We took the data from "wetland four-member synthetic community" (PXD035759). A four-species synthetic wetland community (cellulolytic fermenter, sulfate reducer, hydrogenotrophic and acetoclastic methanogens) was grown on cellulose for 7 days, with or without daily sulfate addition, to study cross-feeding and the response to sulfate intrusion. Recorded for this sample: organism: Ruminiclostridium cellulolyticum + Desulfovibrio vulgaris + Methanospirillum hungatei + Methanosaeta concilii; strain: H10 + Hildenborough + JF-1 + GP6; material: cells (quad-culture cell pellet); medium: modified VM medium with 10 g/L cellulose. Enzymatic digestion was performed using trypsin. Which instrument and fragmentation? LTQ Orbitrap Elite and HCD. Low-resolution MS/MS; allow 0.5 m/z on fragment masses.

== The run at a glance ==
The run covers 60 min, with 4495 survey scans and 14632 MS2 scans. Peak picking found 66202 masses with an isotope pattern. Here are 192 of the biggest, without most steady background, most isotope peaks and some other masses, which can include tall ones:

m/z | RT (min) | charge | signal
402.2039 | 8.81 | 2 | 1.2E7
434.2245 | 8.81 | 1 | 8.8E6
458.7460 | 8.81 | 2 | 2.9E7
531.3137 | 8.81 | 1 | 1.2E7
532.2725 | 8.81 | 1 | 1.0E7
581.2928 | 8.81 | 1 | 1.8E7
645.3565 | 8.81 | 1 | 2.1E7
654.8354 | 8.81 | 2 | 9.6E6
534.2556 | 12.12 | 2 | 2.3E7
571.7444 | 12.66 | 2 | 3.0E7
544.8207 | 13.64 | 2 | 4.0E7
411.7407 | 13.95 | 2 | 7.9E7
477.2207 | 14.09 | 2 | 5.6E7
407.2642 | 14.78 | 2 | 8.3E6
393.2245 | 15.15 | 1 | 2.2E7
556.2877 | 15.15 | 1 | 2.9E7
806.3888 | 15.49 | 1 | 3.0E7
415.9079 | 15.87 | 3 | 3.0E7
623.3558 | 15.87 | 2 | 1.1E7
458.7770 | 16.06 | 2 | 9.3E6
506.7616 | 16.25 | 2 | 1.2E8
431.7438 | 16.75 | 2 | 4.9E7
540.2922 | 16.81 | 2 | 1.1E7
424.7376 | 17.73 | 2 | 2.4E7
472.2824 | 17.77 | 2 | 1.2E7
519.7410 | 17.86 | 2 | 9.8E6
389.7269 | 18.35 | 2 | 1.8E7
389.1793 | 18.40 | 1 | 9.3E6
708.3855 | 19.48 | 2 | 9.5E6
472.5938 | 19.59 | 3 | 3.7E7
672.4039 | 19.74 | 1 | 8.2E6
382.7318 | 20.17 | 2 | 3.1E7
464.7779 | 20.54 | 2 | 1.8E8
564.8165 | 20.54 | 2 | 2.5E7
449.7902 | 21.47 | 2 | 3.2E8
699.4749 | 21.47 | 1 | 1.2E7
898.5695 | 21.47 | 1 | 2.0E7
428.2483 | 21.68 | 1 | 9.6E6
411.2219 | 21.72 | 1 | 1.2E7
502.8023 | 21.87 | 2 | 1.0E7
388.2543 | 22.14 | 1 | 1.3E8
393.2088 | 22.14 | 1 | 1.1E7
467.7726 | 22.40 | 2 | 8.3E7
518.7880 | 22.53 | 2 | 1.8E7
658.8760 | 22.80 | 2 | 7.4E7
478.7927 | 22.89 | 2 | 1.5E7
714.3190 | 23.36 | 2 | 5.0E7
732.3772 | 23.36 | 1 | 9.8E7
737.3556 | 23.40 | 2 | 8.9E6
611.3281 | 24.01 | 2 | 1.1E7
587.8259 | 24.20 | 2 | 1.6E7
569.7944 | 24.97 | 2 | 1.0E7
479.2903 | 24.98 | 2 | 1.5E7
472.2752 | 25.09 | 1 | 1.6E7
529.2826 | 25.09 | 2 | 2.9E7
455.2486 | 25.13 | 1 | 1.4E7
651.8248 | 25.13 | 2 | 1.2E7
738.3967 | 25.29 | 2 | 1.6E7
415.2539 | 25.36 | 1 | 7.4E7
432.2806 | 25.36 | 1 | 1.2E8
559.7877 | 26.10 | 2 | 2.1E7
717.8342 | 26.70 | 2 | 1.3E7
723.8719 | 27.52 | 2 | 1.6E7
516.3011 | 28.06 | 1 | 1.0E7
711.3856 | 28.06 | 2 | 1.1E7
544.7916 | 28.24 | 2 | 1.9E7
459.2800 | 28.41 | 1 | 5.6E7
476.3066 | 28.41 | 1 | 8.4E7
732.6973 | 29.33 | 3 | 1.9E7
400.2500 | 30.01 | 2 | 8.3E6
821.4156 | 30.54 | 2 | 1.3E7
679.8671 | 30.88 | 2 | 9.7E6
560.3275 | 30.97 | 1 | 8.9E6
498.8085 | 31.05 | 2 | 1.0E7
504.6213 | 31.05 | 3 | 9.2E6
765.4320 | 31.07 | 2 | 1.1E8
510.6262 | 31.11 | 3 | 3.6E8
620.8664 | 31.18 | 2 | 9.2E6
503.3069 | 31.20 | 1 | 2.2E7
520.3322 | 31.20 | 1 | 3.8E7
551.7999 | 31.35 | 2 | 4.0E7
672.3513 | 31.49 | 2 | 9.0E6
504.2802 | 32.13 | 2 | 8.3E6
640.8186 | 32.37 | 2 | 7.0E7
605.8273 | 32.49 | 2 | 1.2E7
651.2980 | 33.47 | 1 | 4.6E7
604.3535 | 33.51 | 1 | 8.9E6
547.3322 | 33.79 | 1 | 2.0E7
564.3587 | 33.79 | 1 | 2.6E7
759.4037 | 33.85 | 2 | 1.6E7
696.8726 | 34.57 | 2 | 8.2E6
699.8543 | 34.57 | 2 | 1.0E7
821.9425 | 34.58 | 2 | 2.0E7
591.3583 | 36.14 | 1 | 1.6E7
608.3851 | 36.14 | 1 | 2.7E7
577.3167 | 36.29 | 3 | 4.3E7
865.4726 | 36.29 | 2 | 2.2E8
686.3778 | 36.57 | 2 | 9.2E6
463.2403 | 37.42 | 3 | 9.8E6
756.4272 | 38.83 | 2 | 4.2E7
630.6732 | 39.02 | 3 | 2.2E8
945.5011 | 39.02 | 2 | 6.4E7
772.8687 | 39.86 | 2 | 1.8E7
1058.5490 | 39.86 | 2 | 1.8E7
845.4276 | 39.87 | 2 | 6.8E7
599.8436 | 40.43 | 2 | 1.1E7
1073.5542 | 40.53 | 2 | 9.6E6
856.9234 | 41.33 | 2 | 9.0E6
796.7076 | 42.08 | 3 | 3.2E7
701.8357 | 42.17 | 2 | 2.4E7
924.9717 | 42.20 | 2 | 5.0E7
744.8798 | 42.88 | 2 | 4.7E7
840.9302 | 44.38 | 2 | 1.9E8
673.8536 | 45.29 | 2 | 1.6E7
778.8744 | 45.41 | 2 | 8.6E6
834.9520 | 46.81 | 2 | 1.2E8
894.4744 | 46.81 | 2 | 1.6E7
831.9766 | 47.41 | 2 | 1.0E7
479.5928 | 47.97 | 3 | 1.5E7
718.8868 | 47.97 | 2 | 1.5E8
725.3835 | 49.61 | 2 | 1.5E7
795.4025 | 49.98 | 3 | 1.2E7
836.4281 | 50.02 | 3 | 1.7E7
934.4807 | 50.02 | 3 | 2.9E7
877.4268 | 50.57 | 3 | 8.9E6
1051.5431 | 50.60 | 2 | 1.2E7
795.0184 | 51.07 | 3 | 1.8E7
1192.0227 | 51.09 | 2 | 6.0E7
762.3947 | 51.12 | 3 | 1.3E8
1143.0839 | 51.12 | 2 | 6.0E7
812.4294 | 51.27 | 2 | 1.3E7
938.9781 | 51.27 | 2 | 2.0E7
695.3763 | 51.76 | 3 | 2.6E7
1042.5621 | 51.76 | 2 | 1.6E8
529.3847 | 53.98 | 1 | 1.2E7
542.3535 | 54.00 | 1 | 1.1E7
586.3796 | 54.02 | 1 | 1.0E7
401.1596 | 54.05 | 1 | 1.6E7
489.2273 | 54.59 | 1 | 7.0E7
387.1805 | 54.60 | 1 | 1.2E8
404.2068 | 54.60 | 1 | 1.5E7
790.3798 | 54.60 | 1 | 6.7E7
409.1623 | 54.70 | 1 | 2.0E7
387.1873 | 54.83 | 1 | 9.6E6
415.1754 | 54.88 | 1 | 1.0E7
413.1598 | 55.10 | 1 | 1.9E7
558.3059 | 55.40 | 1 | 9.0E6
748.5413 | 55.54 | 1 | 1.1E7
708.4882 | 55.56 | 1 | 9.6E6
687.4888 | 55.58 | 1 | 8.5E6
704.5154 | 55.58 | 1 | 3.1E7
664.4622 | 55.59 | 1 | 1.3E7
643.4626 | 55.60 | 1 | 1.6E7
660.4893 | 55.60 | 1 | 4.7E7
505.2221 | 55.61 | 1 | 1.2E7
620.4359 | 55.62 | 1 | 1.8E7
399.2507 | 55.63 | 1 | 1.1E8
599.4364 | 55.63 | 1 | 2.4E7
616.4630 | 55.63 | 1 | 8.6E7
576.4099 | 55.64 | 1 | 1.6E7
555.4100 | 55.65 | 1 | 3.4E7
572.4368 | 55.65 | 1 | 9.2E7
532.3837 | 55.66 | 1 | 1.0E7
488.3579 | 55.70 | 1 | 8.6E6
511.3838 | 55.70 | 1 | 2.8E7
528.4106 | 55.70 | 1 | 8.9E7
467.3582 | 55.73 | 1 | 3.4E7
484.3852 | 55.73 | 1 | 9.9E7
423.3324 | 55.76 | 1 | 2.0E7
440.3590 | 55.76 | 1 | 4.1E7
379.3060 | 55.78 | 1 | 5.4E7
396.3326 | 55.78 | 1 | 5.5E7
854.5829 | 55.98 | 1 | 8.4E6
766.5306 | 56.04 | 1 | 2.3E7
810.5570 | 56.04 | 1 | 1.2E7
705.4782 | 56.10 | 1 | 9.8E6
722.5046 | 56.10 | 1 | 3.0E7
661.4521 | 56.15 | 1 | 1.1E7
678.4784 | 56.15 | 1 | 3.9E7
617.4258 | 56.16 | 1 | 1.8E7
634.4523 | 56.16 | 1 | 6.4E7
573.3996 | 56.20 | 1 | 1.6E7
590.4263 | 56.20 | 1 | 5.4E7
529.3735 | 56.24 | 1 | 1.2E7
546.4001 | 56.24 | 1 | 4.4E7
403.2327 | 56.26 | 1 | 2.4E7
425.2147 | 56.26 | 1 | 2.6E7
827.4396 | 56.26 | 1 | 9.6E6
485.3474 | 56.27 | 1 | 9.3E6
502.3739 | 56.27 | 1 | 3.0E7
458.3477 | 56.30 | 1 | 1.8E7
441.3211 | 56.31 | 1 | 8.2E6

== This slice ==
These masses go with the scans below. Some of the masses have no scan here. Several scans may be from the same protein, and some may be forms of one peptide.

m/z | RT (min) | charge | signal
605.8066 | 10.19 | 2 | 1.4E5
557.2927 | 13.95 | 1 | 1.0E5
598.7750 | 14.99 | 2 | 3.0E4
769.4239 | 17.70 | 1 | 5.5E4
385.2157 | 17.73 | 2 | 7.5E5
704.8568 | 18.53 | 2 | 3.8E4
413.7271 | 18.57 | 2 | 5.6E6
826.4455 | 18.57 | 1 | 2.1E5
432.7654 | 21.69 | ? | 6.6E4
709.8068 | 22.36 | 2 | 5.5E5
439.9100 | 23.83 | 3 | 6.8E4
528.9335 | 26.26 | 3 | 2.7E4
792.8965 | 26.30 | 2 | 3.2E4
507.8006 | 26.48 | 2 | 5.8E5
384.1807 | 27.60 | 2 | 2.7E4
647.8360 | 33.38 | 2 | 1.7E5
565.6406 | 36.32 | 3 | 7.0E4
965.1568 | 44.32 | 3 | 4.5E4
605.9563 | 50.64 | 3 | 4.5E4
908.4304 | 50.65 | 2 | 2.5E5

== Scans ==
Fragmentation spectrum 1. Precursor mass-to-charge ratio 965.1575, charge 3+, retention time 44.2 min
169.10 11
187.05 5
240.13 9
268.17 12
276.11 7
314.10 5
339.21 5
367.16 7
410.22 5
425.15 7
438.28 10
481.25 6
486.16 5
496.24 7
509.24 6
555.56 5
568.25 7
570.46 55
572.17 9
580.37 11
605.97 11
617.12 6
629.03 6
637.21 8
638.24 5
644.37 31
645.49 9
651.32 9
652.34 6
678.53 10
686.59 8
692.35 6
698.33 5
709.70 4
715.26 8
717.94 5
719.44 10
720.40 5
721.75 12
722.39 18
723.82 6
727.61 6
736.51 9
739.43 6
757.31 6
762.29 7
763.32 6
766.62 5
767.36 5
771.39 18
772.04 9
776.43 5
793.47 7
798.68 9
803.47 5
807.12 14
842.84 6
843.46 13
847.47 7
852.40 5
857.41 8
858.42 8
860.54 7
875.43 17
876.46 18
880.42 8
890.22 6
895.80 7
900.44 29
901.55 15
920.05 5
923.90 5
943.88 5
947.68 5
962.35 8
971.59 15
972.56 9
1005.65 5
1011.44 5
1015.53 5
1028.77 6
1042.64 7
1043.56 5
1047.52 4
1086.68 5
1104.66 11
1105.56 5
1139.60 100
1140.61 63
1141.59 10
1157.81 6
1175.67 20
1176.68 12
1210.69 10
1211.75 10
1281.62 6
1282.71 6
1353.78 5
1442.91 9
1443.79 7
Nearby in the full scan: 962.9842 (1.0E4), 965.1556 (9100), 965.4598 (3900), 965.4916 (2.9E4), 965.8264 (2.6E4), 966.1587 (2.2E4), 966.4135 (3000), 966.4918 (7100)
Assigned peaks:
438.28 → b8++
570.46 → y13++
572.17 → b5
605.97 → y14++
644.37 → y6
645.49 → y6 iso1
719.44 → b6
720.40 → b6 iso1
771.39 → b16++
776.43 → b7
807.12 → b17++
843.46 → y9
847.47 → a8
857.41 → b8-H2O
875.43 → b8
900.44 → y10
901.55 → y10 iso1
962.35 → b21++
971.59 → y11
972.56 → y11 iso1
1015.53 → b10-H2O
1042.64 → y12
1043.56 → y12 iso1
1104.66 → b11
1105.56 → b11 iso1
1139.60 → y13
1140.61 → y13 iso1
1175.67 → b12
1176.68 → b12 iso1
1210.69 → y14
1353.78 → b14-H2O
1442.91 → b15
1443.79 → b15 iso1
Interpretation: ALEEEFGVSAAAPVAVAAAPAAGGAAPAAEEK
Match probability: 99%
Other possibilities: nothing close
Source protein: Large ribosomal subunit protein bL12 (rplL, B8I5N1)

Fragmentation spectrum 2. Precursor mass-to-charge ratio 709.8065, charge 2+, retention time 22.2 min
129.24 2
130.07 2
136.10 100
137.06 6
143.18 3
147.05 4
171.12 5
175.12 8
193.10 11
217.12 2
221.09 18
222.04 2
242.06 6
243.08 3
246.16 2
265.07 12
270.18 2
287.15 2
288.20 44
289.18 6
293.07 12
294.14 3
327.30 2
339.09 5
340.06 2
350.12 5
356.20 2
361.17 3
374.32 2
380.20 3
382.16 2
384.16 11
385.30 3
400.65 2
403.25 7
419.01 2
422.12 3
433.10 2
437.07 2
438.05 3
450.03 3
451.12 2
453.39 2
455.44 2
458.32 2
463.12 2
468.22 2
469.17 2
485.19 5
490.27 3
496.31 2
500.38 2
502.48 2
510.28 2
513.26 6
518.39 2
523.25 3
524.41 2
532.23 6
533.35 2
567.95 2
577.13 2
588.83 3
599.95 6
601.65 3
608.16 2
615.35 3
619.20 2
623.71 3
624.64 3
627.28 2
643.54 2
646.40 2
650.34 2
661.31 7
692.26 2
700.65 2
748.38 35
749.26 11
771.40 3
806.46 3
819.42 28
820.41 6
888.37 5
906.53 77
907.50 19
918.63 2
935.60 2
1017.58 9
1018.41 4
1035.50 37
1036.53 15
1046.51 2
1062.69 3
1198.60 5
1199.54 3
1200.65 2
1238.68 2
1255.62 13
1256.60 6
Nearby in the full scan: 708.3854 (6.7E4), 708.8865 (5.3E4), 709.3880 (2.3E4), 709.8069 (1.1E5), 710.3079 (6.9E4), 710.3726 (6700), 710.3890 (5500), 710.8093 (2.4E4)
Assigned peaks:
175.12 → y1
193.10 → a2
221.09 → b2
288.20 → y2
384.16 → b3
403.25 → y3
485.19 → a4
513.26 → b4
518.39 → y9++
532.23 → y4
533.35 → y4 iso1
661.31 → y5
748.38 → y6
749.26 → y6 iso1
819.42 → y7
820.41 → y7 iso1
888.37 → y8-H2O
906.53 → y8
907.50 → y8 iso1
1017.58 → y9-H2O
1035.50 → y9
1036.53 → y9 iso1
1198.60 → y10
1199.54 → y10 iso1
1255.62 → y11
1256.60 → y11 iso1
Interpretation: YGYESASEEDIR
Match probability: 99%
Other possibilities: nothing close
Source protein: ABC transporter related (Ccel_1191, B8I0H3)

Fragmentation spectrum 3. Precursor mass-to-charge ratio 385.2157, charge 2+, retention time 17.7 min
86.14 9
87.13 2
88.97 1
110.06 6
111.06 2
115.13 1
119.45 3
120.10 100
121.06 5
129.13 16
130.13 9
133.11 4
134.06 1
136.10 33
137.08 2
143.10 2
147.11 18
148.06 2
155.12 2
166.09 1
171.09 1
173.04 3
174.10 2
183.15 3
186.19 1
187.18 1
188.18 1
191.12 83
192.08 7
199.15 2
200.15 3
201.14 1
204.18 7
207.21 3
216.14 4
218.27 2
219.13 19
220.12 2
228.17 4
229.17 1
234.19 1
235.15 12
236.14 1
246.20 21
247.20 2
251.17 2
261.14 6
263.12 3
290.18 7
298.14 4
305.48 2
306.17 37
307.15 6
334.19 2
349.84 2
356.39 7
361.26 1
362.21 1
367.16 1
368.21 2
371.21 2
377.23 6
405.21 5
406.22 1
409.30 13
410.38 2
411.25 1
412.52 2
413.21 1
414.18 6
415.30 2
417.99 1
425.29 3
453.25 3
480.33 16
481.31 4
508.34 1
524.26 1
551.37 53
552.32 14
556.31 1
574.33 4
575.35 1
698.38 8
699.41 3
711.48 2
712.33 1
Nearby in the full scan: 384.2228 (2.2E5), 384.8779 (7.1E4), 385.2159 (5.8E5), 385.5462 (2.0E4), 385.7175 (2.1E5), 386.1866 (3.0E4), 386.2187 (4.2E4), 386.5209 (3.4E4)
Assigned peaks:
120.10 → F immonium
129.13 → y1-H2O
136.10 → Y immonium
147.11 → y1
191.12 → a2
219.13 → b2
228.17 → y2-H2O
246.20 → y2
290.18 → b3
409.30 → y3
410.38 → y3 iso1
480.33 → y4
481.31 → y4 iso1
551.37 → y5
552.32 → y5 iso1
698.38 → y6
699.41 → y6 iso1
Interpretation: AFAAYVK
Match probability: 99%
Other possibilities: nothing close
Source protein: Hemerythrin-like metal-binding protein (Ccel_0173, B8I4K7)

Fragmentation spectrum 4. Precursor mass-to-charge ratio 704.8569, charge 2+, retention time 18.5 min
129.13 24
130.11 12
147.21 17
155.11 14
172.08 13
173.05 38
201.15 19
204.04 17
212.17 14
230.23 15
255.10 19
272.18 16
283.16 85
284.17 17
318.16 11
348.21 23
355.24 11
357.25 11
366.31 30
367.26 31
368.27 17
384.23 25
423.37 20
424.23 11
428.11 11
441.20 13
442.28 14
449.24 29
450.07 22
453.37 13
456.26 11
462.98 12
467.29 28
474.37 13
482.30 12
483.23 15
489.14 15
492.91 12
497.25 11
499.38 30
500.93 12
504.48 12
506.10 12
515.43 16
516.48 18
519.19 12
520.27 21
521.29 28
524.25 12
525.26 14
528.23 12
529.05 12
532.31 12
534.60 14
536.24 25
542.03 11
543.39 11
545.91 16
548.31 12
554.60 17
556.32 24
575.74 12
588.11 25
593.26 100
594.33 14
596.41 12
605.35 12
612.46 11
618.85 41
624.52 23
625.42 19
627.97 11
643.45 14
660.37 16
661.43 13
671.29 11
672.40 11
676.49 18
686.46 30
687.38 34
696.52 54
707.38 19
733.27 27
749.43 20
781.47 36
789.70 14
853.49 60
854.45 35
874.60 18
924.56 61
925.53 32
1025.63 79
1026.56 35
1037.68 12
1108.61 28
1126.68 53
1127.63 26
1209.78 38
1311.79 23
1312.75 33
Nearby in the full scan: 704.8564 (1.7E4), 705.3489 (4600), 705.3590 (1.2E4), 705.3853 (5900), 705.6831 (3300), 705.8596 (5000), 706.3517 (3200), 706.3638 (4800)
Assigned peaks:
129.13 → y1-H2O
147.21 → y1
155.11 → b2
204.04 → y2
255.10 → a3
283.16 → b3
348.21 → y4
366.31 → b4-H2O
367.26 → b4-NH3
384.23 → b4
449.24 → y5
462.98 → y10++
467.29 → b5-H2O
528.23 → a6
536.24 → y6
556.32 → b6
593.26 → y7
594.33 → y7 iso1
627.97 → y13++
853.49 → y9
854.45 → y9 iso1
924.56 → y10
925.53 → y10 iso1
1025.63 → y11
1026.56 → y11 iso1
1108.61 → y12-H2O
1126.68 → y12
1127.63 → y12 iso1
1311.79 → y14
Interpretation: PGQTTAFIGSTGSGK
Match probability: 99%
Other possibilities: nothing close
Source protein: ABC transporter related (Ccel_1191, B8I0H3)

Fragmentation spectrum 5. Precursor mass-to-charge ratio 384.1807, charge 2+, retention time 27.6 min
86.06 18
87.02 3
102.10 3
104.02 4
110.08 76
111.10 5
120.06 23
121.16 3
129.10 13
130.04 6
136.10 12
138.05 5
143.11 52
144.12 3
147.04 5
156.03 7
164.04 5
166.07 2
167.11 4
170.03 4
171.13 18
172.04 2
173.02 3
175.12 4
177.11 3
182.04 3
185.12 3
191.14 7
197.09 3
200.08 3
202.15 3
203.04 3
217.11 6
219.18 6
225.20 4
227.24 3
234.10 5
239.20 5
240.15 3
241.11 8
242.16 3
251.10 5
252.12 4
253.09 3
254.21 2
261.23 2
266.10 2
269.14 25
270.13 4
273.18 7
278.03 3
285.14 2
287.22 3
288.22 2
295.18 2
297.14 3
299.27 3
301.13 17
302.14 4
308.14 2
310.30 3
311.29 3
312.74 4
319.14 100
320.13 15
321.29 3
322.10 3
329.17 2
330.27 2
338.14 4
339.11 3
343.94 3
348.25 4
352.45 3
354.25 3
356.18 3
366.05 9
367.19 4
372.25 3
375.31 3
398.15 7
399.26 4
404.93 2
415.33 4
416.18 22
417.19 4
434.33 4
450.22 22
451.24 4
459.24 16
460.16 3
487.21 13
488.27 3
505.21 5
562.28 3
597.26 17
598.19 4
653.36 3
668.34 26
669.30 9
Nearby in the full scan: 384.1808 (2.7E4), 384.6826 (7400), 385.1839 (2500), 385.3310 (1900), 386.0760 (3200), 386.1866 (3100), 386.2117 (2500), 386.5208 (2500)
Assigned peaks: none made
Interpretation: no reliable match

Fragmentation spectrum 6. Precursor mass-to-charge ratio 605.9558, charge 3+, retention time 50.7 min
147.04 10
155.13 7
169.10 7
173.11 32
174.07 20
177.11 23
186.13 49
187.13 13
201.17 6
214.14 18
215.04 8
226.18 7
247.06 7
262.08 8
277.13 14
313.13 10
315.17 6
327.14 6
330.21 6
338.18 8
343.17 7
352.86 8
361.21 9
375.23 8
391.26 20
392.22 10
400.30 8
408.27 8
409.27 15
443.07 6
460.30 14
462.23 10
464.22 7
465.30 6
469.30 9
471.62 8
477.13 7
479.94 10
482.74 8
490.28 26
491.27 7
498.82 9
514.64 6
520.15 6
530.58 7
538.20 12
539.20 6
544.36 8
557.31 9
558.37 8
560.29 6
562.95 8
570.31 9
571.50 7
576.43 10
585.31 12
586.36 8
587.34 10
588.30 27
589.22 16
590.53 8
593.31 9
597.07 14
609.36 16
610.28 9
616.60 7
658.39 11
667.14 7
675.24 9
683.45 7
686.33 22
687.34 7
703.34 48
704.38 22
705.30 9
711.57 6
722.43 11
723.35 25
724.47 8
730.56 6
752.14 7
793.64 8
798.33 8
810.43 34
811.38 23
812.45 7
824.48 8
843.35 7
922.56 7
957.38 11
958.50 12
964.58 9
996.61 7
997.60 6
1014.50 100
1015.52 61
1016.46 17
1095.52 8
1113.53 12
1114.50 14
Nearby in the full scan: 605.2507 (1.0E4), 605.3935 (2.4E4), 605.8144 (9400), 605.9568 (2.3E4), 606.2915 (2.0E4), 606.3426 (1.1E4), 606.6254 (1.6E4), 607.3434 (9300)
Assigned peaks:
147.04 → y1
186.13 → a2
214.14 → b2
361.21 → b3
391.26 → y3-H2O
409.27 → y3
490.28 → b4
491.27 → b4 iso1
538.20 → y4
557.31 → y10++
587.34 → b5-NH3
609.36 → y5
686.33 → b6-NH3
687.34 → b6-NH3 iso1
703.34 → b6
723.35 → y6
724.47 → y6 iso1
810.43 → y7
811.38 → y7 iso1
957.38 → y8
1014.50 → y9
1015.52 → y9 iso1
1095.52 → y10-H2O
1113.53 → y10
Interpretation: NVFENVVGFSNAEFDK
Match probability: 99%
Other possibilities: nothing close
Source protein: ABC transporter related (Ccel_1191, B8I0H3)

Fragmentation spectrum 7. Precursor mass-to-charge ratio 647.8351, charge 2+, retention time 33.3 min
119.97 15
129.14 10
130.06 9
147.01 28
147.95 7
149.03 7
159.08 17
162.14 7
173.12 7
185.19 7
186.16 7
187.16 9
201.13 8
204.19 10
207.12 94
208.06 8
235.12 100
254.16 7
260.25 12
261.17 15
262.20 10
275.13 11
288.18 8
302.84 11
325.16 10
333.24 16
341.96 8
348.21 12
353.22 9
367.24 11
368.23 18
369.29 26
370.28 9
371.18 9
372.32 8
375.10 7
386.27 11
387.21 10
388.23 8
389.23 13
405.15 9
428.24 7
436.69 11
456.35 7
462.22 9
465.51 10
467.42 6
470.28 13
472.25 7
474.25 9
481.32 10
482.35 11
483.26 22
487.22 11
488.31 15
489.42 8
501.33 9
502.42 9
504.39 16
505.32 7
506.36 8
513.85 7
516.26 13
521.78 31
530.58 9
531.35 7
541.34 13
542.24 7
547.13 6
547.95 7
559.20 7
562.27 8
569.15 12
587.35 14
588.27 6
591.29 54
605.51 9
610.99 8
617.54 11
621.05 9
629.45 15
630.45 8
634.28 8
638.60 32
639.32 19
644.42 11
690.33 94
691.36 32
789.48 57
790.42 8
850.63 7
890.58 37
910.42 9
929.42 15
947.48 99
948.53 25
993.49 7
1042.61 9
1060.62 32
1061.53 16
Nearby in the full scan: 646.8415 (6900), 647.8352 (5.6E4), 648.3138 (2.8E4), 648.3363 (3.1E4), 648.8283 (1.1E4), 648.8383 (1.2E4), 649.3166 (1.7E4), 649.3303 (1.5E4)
Assigned peaks:
119.97 → F immonium
129.14 → y1-H2O
147.01 → y1
187.16 → y2-NH3
204.19 → y2
207.12 → a2
235.12 → b2
275.13 → y3
348.21 → b3
389.23 → y4
405.15 → b4
474.25 → y10++
487.22 → y5-NH3
488.31 → b5-H2O
504.39 → y5
505.32 → y5 iso1
506.36 → b5
587.35 → b6-H2O
588.27 → b6-H2O iso1
591.29 → y6
638.60 → precursor-H2O++
690.33 → y7
691.36 → y7 iso1
789.48 → y8
790.42 → y8 iso1
890.58 → y9
947.48 → y10
948.53 → y10 iso1
1042.61 → y11-H2O
1060.62 → y11
1061.53 → y11 iso1
Interpretation: SFLGTVVSDNAGK
Match probability: 99%
Other possibilities: nothing close
Source protein: SLH domain-containing protein (Ccel_3399, B8I1Q2)

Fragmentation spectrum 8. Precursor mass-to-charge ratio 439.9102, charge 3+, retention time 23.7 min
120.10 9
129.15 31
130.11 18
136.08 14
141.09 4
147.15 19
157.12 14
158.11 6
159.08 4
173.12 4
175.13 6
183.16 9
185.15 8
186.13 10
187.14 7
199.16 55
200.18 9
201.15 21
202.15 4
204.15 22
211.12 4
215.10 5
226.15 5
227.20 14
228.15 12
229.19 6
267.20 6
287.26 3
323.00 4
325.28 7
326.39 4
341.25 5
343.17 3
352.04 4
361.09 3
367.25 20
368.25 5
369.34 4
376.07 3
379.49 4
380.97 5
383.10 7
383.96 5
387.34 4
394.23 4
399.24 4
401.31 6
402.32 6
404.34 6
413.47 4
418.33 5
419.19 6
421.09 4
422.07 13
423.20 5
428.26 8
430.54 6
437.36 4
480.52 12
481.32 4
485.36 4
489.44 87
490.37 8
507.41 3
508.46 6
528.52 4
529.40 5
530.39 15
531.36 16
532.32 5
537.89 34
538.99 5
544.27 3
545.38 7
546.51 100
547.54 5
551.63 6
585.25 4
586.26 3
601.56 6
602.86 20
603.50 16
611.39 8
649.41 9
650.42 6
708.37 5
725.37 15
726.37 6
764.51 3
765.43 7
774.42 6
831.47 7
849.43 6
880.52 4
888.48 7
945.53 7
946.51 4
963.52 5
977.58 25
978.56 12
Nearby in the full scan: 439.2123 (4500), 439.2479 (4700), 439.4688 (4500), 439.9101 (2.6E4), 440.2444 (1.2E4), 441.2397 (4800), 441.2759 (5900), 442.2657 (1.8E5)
Assigned peaks:
129.15 → y1-H2O
136.08 → Y immonium
147.15 → y1
186.13 → y2-H2O
199.16 → a2
204.15 → y2
227.20 → b2
341.25 → b3
367.25 → y3
368.25 → y3 iso1
480.52 → y8-H2O++
489.44 → y8++
546.51 → y9++
602.86 → y10++
765.43 → y6
880.52 → y7
977.58 → y8
978.56 → y8 iso1
Interpretation: IINPDRLEYGK
Match probability: 99%
Other possibilities: nothing close
Source protein: 4-hydroxythreonine-4-phosphate dehydrogenase (Ccel_2603, B8I6T9)

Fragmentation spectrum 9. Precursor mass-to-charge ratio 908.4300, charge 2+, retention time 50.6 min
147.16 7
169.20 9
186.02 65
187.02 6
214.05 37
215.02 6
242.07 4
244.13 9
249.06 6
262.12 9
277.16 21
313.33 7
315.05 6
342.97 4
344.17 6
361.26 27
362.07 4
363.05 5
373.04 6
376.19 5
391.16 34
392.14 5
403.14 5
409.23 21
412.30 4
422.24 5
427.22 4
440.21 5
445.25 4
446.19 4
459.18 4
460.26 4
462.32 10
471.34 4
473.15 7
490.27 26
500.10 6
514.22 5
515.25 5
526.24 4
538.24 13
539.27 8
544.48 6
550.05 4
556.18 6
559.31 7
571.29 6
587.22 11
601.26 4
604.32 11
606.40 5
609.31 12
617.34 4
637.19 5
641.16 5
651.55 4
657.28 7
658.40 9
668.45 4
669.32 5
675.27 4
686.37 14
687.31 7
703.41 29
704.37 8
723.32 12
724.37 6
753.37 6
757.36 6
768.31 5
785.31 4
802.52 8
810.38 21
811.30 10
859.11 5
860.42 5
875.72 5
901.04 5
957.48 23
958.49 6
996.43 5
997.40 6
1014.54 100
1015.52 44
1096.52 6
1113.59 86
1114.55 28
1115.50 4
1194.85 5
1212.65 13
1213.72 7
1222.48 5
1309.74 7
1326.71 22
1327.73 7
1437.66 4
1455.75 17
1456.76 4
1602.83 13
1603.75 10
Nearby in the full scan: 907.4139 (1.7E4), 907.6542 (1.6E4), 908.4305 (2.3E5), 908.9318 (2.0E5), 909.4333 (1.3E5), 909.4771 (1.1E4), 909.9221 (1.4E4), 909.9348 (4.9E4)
Same neutral mass as scan 6, at another charge and at about the same time. Shared peaks include scan 6's y3, y4, y5, y6, y7, y8, y9 and y10.
Assigned peaks:
147.16 → y1
186.02 → a2
214.05 → b2
244.13 → y2-H2O
262.12 → y2
344.17 → b3-NH3
361.26 → b3
362.07 → b3 iso1
391.16 → y3-H2O
409.23 → y3
462.32 → a4
473.15 → b4-NH3
490.27 → b4
538.24 → y4
587.22 → b5-NH3
604.32 → b5
609.31 → y5
686.37 → b6-NH3
687.31 → b6-NH3 iso1
703.41 → b6
704.37 → b6 iso1
723.32 → y6
724.37 → y6 iso1
802.52 → b7
810.38 → y7
811.30 → y7 iso1
957.48 → y8
958.49 → y8 iso1
996.43 → y9-H2O
997.40 → y9-NH3
1014.54 → y9
1015.52 → y9 iso1
1096.52 → y10-NH3
1113.59 → y10
1114.55 → y10 iso1
1212.65 → y11
1213.72 → y11 iso1
1309.74 → y12-NH3
1326.71 → y12
1327.73 → y12 iso1
1437.66 → y13-H2O
1455.75 → y13
1456.76 → y13 iso1
1602.83 → y14
1603.75 → y14 iso1
Interpretation: NVFENVVGFSNAEFDK
Match probability: 99%
Other possibilities: nothing close
Source protein: ABC transporter related (Ccel_1191, B8I0H3)

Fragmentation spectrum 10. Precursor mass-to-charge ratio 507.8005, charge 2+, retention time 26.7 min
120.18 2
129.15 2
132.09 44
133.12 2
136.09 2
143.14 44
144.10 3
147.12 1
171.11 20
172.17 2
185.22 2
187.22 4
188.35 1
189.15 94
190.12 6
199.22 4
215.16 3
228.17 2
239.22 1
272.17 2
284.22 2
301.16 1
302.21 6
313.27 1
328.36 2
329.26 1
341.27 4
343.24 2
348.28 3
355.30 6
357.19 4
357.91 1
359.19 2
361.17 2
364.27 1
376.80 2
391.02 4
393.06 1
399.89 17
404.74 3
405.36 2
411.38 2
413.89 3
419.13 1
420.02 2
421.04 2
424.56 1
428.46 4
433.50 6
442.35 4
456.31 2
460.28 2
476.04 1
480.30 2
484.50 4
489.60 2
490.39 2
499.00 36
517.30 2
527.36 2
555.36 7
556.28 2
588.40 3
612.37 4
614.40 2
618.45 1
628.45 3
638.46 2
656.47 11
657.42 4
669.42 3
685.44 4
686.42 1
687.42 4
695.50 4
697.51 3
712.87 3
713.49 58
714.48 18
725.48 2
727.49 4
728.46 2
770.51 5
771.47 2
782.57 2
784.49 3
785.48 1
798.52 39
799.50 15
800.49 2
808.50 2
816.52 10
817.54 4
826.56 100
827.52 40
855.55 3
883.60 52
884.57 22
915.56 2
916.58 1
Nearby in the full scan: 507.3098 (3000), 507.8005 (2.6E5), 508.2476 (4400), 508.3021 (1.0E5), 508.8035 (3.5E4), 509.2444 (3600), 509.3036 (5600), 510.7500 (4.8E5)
Assigned peaks:
132.09 → y1
171.11 → a2 or y2-H2O
189.15 → y2
199.22 → b2
302.21 → y3
341.27 → y4-H2O
355.30 → b3
399.89 → y8-H2O++
460.28 → y5
499.00 → precursor-H2O++
527.36 → a5
555.36 → b5
556.28 → b5 iso1
628.45 → a6
638.46 → b6-H2O
656.47 → b6
657.42 → b6 iso1
685.44 → a7
695.50 → b7-H2O
713.49 → b7
714.48 → b7 iso1
798.52 → a8 or y8-H2O
816.52 → y8
817.54 → y8 iso1
826.56 → b8
827.52 → b8 iso1
855.55 → a9
883.60 → b9
884.57 → b9 iso1
915.56 → y9
916.58 → y9 iso1
Interpretation: VVREATGLGL
Match probability: 99%
Other possibilities: nothing close
Source protein: Large ribosomal subunit protein bL12 (rplL, B8I5N1)

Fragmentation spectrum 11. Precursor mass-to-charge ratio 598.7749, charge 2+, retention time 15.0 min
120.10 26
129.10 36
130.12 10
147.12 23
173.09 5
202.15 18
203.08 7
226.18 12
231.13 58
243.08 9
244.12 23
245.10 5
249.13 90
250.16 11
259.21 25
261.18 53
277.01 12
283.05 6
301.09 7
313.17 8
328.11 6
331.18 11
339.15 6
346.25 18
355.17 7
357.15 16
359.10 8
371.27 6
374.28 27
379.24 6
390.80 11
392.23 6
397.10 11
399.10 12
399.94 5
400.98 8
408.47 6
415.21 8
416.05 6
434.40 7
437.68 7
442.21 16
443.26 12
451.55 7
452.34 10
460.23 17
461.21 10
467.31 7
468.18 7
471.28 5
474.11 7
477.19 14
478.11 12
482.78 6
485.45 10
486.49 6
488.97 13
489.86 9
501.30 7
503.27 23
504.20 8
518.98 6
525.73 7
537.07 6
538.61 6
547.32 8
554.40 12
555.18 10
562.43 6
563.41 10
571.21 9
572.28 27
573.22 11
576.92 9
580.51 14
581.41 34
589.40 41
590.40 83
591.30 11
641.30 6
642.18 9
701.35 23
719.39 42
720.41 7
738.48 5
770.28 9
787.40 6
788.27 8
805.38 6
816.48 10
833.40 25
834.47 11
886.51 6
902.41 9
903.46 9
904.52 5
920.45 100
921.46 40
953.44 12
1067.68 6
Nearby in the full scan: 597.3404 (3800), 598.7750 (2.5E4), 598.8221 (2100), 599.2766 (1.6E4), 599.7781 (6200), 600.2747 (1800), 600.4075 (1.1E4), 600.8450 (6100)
Assigned peaks:
120.10 → F immonium
129.10 → y1-H2O
147.12 → y1
243.08 → y2-H2O
244.12 → y2-NH3
249.13 → a2
259.21 → b2-H2O
261.18 → y2
277.01 → b2
346.25 → b3-H2O
374.28 → y3
460.23 → b4-H2O
503.27 → y4
504.20 → y4 iso1
572.28 → y5-H2O
573.22 → y5-H2O iso1
589.40 → precursor-H2O++
701.35 → y6-H2O
719.39 → y6
720.41 → y6 iso1
805.38 → b7-H2O
833.40 → y7
834.47 → y7 iso1
902.41 → y8-H2O
920.45 → y8
921.46 → y8 iso1
Interpretation: EFSNESELNK
Match probability: 99%
Other possibilities: nothing close
Source protein: Indolepyruvate oxidoreductase subunit IorA (Ccel_0667, B8I7C3)

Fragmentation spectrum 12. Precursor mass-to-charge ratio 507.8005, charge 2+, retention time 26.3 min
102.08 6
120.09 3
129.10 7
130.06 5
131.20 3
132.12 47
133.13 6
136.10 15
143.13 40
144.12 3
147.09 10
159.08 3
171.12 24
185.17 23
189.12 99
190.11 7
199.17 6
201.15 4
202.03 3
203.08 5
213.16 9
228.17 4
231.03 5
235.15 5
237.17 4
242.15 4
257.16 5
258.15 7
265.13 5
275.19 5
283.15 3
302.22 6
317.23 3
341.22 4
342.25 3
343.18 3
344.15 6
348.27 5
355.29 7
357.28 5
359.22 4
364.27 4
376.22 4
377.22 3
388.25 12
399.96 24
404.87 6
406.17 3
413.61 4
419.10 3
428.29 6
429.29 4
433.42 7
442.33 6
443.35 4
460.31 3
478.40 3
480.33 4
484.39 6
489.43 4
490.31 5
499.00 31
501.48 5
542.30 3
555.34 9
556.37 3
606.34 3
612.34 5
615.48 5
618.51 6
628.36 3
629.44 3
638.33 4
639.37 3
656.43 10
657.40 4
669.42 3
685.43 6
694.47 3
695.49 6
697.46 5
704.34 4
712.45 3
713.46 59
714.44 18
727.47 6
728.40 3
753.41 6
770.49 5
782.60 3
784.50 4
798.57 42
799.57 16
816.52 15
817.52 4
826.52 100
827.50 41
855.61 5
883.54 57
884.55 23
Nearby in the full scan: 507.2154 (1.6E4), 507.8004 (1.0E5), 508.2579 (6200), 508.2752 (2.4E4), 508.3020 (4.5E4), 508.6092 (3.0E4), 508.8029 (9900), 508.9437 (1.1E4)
The same precursor as scan 10 and at about the same time. Recurring here: that scan's b7, b8, b9, y1, y2, y3, y5 and y8.
Assigned peaks:
132.12 → y1
171.12 → y2-H2O or a2
189.12 → y2
199.17 → b2
302.22 → y3
341.22 → y4-H2O
355.29 → b3
359.22 → y4
399.96 → y8-H2O++
460.31 → y5
484.39 → b4
499.00 → precursor-H2O++
555.34 → b5
556.37 → b5 iso1
656.43 → b6
657.40 → b6 iso1
695.49 → b7-H2O
713.46 → b7
714.44 → b7 iso1
816.52 → y8
817.52 → y8 iso1
826.52 → b8
827.50 → b8 iso1
883.54 → b9
884.55 → b9 iso1
Interpretation: VVREATGLGL
Match probability: 99%
Other possibilities: nothing close
Source protein: Large ribosomal subunit protein bL12 (rplL, B8I5N1)

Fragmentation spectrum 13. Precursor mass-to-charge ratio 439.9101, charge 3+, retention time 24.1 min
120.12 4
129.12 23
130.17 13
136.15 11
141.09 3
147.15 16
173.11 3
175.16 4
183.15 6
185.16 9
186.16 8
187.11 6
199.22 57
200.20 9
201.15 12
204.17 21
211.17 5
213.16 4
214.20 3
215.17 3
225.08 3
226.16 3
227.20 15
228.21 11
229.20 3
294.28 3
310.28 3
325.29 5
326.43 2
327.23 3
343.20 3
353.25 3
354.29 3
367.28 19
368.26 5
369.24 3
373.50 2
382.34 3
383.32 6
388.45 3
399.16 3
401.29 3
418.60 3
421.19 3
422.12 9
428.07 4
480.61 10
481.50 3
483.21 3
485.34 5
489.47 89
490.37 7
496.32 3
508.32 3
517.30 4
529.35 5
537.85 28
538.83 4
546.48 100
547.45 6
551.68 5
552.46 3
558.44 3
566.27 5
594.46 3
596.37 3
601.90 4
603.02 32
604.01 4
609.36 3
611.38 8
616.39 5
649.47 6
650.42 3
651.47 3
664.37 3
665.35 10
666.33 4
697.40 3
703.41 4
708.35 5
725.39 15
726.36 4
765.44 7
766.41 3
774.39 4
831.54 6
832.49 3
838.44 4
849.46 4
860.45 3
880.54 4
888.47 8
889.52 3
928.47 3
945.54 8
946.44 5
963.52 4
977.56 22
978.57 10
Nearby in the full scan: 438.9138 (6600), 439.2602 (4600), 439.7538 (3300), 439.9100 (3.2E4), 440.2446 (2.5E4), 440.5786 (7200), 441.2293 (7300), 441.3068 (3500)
Same precursor as scan 8 and at about the same time. The peaks in common include that scan's y2, y3, y6, y7, y8, y8++, y9++ and y10++.
Assigned peaks:
129.12 → y1-H2O
136.15 → Y immonium
147.15 → y1
199.22 → a2
204.17 → y2
227.20 → b2
367.28 → y3
368.26 → y3 iso1
489.47 → y8++
496.32 → y4
546.48 → y9++
603.02 → y10++
609.36 → y5
765.44 → y6
766.41 → y6 iso1
880.54 → y7
977.56 → y8
978.57 → y8 iso1
Interpretation: IINPDRLEYGK
Match probability: 99%
Other possibilities: nothing close
Source protein: 4-hydroxythreonine-4-phosphate dehydrogenase (Ccel_2603, B8I6T9)

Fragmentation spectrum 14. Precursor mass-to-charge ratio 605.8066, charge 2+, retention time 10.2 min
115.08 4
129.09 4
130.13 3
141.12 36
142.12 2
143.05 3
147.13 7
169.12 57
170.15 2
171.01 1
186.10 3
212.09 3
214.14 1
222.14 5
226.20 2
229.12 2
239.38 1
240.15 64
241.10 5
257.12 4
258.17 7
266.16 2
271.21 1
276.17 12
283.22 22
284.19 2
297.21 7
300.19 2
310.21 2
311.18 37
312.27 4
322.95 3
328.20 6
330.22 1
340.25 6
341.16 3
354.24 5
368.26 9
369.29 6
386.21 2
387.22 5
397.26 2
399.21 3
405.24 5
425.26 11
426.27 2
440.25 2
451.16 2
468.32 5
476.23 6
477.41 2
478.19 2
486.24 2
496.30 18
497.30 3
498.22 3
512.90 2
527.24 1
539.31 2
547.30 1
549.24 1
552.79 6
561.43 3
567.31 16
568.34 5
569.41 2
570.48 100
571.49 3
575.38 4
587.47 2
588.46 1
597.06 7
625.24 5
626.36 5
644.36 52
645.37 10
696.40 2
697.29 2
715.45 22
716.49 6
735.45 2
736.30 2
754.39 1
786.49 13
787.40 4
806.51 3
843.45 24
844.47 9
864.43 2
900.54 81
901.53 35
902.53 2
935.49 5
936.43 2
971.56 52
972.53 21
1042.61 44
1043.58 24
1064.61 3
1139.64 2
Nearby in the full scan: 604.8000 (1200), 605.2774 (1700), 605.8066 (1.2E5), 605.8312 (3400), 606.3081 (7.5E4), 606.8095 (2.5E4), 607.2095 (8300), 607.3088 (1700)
Relative to scan 1, the neutral mass is about 1682.85 Da lighter. Shared peaks include scan 1's y6, y9, y10, y11, y12 and y13++.
Assigned peaks:
129.09 → y1-H2O
141.12 → a2
147.13 → y1
169.12 → b2
212.09 → a3
222.14 → b3-H2O
240.15 → b3
258.17 → y2-H2O
276.17 → y2
283.22 → a4
311.18 → b4
340.25 → a5
368.26 → b5
387.22 → y3-H2O
397.26 → a6
405.24 → y3
425.26 → b6
426.27 → b6 iso1
468.32 → a7
476.23 → y4
477.41 → y4 iso1
496.30 → b7
497.30 → b7 iso1
539.31 → a8
547.30 → y5
567.31 → b8
568.34 → b8 iso1
570.48 → y13++
644.36 → y6
645.37 → y6 iso1
715.45 → y7
716.49 → y7 iso1
735.45 → b10
786.49 → y8
787.40 → y8 iso1
806.51 → b11
843.45 → y9
844.47 → y9 iso1
900.54 → y10
901.53 → y10 iso1
935.49 → b12
936.43 → b12 iso1
971.56 → y11
972.53 → y11 iso1
1042.61 → y12
1043.58 → y12 iso1
1064.61 → b13
Interpretation: APAAGGAAPAAEEK
Match probability: 99%
Other possibilities: nothing close
Source protein: Large ribosomal subunit protein bL12 (rplL, B8I5N1)

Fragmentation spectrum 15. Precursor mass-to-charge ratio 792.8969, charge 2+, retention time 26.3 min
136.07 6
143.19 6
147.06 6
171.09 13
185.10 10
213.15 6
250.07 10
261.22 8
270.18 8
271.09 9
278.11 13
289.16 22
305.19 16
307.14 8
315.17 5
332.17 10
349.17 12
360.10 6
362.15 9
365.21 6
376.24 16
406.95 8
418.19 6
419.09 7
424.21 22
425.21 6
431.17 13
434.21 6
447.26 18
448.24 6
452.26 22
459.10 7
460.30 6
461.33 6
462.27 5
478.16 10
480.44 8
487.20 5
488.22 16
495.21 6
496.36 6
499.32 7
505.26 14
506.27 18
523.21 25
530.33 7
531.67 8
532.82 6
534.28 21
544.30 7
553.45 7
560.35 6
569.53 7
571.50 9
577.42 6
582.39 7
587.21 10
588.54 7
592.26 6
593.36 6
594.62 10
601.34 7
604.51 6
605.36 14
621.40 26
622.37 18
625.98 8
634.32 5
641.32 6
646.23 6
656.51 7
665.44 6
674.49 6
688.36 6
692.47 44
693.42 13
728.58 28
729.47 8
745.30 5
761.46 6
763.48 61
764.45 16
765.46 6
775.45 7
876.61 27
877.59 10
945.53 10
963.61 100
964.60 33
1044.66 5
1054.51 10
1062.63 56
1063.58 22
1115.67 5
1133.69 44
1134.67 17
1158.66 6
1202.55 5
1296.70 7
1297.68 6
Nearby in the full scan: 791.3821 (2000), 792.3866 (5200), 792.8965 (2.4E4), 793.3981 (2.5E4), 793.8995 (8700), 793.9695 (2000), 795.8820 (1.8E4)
Assigned peaks:
136.07 → Y immonium
261.22 → a3
271.09 → b3-H2O
289.16 → b3
305.19 → y3
376.24 → y4
424.21 → a4
434.21 → b4-H2O
447.26 → y5
448.24 → y5 iso1
452.26 → b4
495.21 → a5
505.26 → b5-H2O
506.27 → b5-NH3
523.21 → b5
534.28 → y6
605.36 → b6-NH3
621.40 → y7
622.37 → b6
674.49 → y8-H2O
692.47 → y8
693.42 → y8 iso1
763.48 → y9
764.45 → y9 iso1
876.61 → y10
877.59 → y10 iso1
945.53 → y11-H2O
963.61 → y11
1044.66 → y12-H2O
1062.63 → y12
1063.58 → y12 iso1
1115.67 → y13-H2O
1133.69 → y13
1134.67 → y13 iso1
1296.70 → y14
1297.68 → y14 iso1
Interpretation: SSNYAVSLAASSAAGTK
Match probability: 99%
Other possibilities: nothing close
Source protein: SLH domain-containing protein (Ccel_3399, B8I1Q2)

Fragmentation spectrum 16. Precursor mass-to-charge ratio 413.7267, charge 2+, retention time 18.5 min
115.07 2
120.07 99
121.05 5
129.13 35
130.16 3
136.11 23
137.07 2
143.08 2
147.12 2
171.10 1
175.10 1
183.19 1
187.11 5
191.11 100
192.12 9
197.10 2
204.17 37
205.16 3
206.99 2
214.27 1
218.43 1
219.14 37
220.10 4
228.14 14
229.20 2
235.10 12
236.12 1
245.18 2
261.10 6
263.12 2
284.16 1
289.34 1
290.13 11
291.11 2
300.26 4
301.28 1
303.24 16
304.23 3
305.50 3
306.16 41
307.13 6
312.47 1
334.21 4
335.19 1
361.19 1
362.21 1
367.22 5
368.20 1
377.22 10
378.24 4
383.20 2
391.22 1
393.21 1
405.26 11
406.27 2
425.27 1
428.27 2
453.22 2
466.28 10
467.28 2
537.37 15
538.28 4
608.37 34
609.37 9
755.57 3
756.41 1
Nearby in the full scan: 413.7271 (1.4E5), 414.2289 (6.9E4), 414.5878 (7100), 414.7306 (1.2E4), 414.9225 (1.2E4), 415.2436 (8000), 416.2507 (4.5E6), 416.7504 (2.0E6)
Against scan 3, the neutral mass is about 57.02 Da heavier. The peaks in common include scan 3's b2 and b3. Moved by the same mass: that scan's y1 to 204.17 (y2 here), y2 to 303.24 (y3 here), y3 to 466.28 (y4 here), y4 to 537.37 (y5 here), y5 to 608.37 (y6 here).
Assigned peaks:
120.07 → F immonium
136.11 → Y immonium
187.11 → y2-NH3
191.11 → a2
204.17 → y2
219.14 → b2
290.13 → b3
303.24 → y3
466.28 → y4
467.28 → y4 iso1
537.37 → y5
538.28 → y5 iso1
608.37 → y6
609.37 → y6 iso1
755.57 → y7
756.41 → y7 iso1
Interpretation: AFAAYVKG
Match probability: 99%
Other possibilities: nothing close
Source protein: Hemerythrin-like metal-binding protein (Ccel_0173, B8I4K7)

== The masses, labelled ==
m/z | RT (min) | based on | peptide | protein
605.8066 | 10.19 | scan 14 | APAAGGAAPAAEEK | rplL
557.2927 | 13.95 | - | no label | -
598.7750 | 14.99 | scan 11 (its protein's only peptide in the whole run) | EFSNESELNK | Indolepyruvate oxidoreductase subunit IorA (B8I7C3) (rests on one peptide)
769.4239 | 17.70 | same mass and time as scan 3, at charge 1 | AFAAYVK | Hemerythrin-like metal-binding protein (B8I4K7)
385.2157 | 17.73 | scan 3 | AFAAYVK | Hemerythrin-like metal-binding protein (B8I4K7)
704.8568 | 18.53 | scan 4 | PGQTTAFIGSTGSGK | ABC transporter related (B8I0H3)
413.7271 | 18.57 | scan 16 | AFAAYVKG | Hemerythrin-like metal-binding protein (B8I4K7)
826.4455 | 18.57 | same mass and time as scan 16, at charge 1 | AFAAYVKG | Hemerythrin-like metal-binding protein (B8I4K7)
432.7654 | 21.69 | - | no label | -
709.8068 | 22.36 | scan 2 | YGYESASEEDIR | ABC transporter related (B8I0H3)
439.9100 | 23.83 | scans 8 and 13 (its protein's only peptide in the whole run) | IINPDRLEYGK | 4-hydroxythreonine-4-phosphate dehydrogenase (B8I6T9) (rests on one peptide)
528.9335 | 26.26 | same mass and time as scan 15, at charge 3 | SSNYAVSLAASSAAGTK | SLH domain-containing protein (B8I1Q2)
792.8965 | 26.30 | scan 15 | SSNYAVSLAASSAAGTK | SLH domain-containing protein (B8I1Q2)
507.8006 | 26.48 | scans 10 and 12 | VVREATGLGL | rplL
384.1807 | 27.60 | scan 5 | no label | -
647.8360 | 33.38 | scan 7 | SFLGTVVSDNAGK | SLH domain-containing protein (B8I1Q2)
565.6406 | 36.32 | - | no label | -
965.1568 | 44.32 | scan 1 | ALEEEFGVSAAAPVAVAAAPAAGGAAPAAEEK | rplL
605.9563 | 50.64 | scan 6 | NVFENVVGFSNAEFDK | ABC transporter related (B8I0H3)
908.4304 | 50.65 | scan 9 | NVFENVVGFSNAEFDK | ABC transporter related (B8I0H3)

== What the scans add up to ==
- Scans 1, 10, 12 and 14: 3 peptides of Large ribosomal subunit protein bL12 (rplL, B8I5N1). These scans cover residues 27-58 and 78-87 of its 127 residues.
- Scans 2, 4, 6 and 9: 3 peptides of ABC transporter related (Ccel_1191, B8I0H3). These scans cover residues 270-285, 538-552 and 609-620 of its 755 residues.
- Scans 3 and 16: 2 peptides of Hemerythrin-like metal-binding protein (Ccel_0173, B8I4K7). These scans cover residues 125-132 of its 132 residues.
- Scans 7 and 15: 2 peptides of SLH domain-containing protein (Ccel_3399, B8I1Q2). These scans cover residues 818-847 of its 947 residues.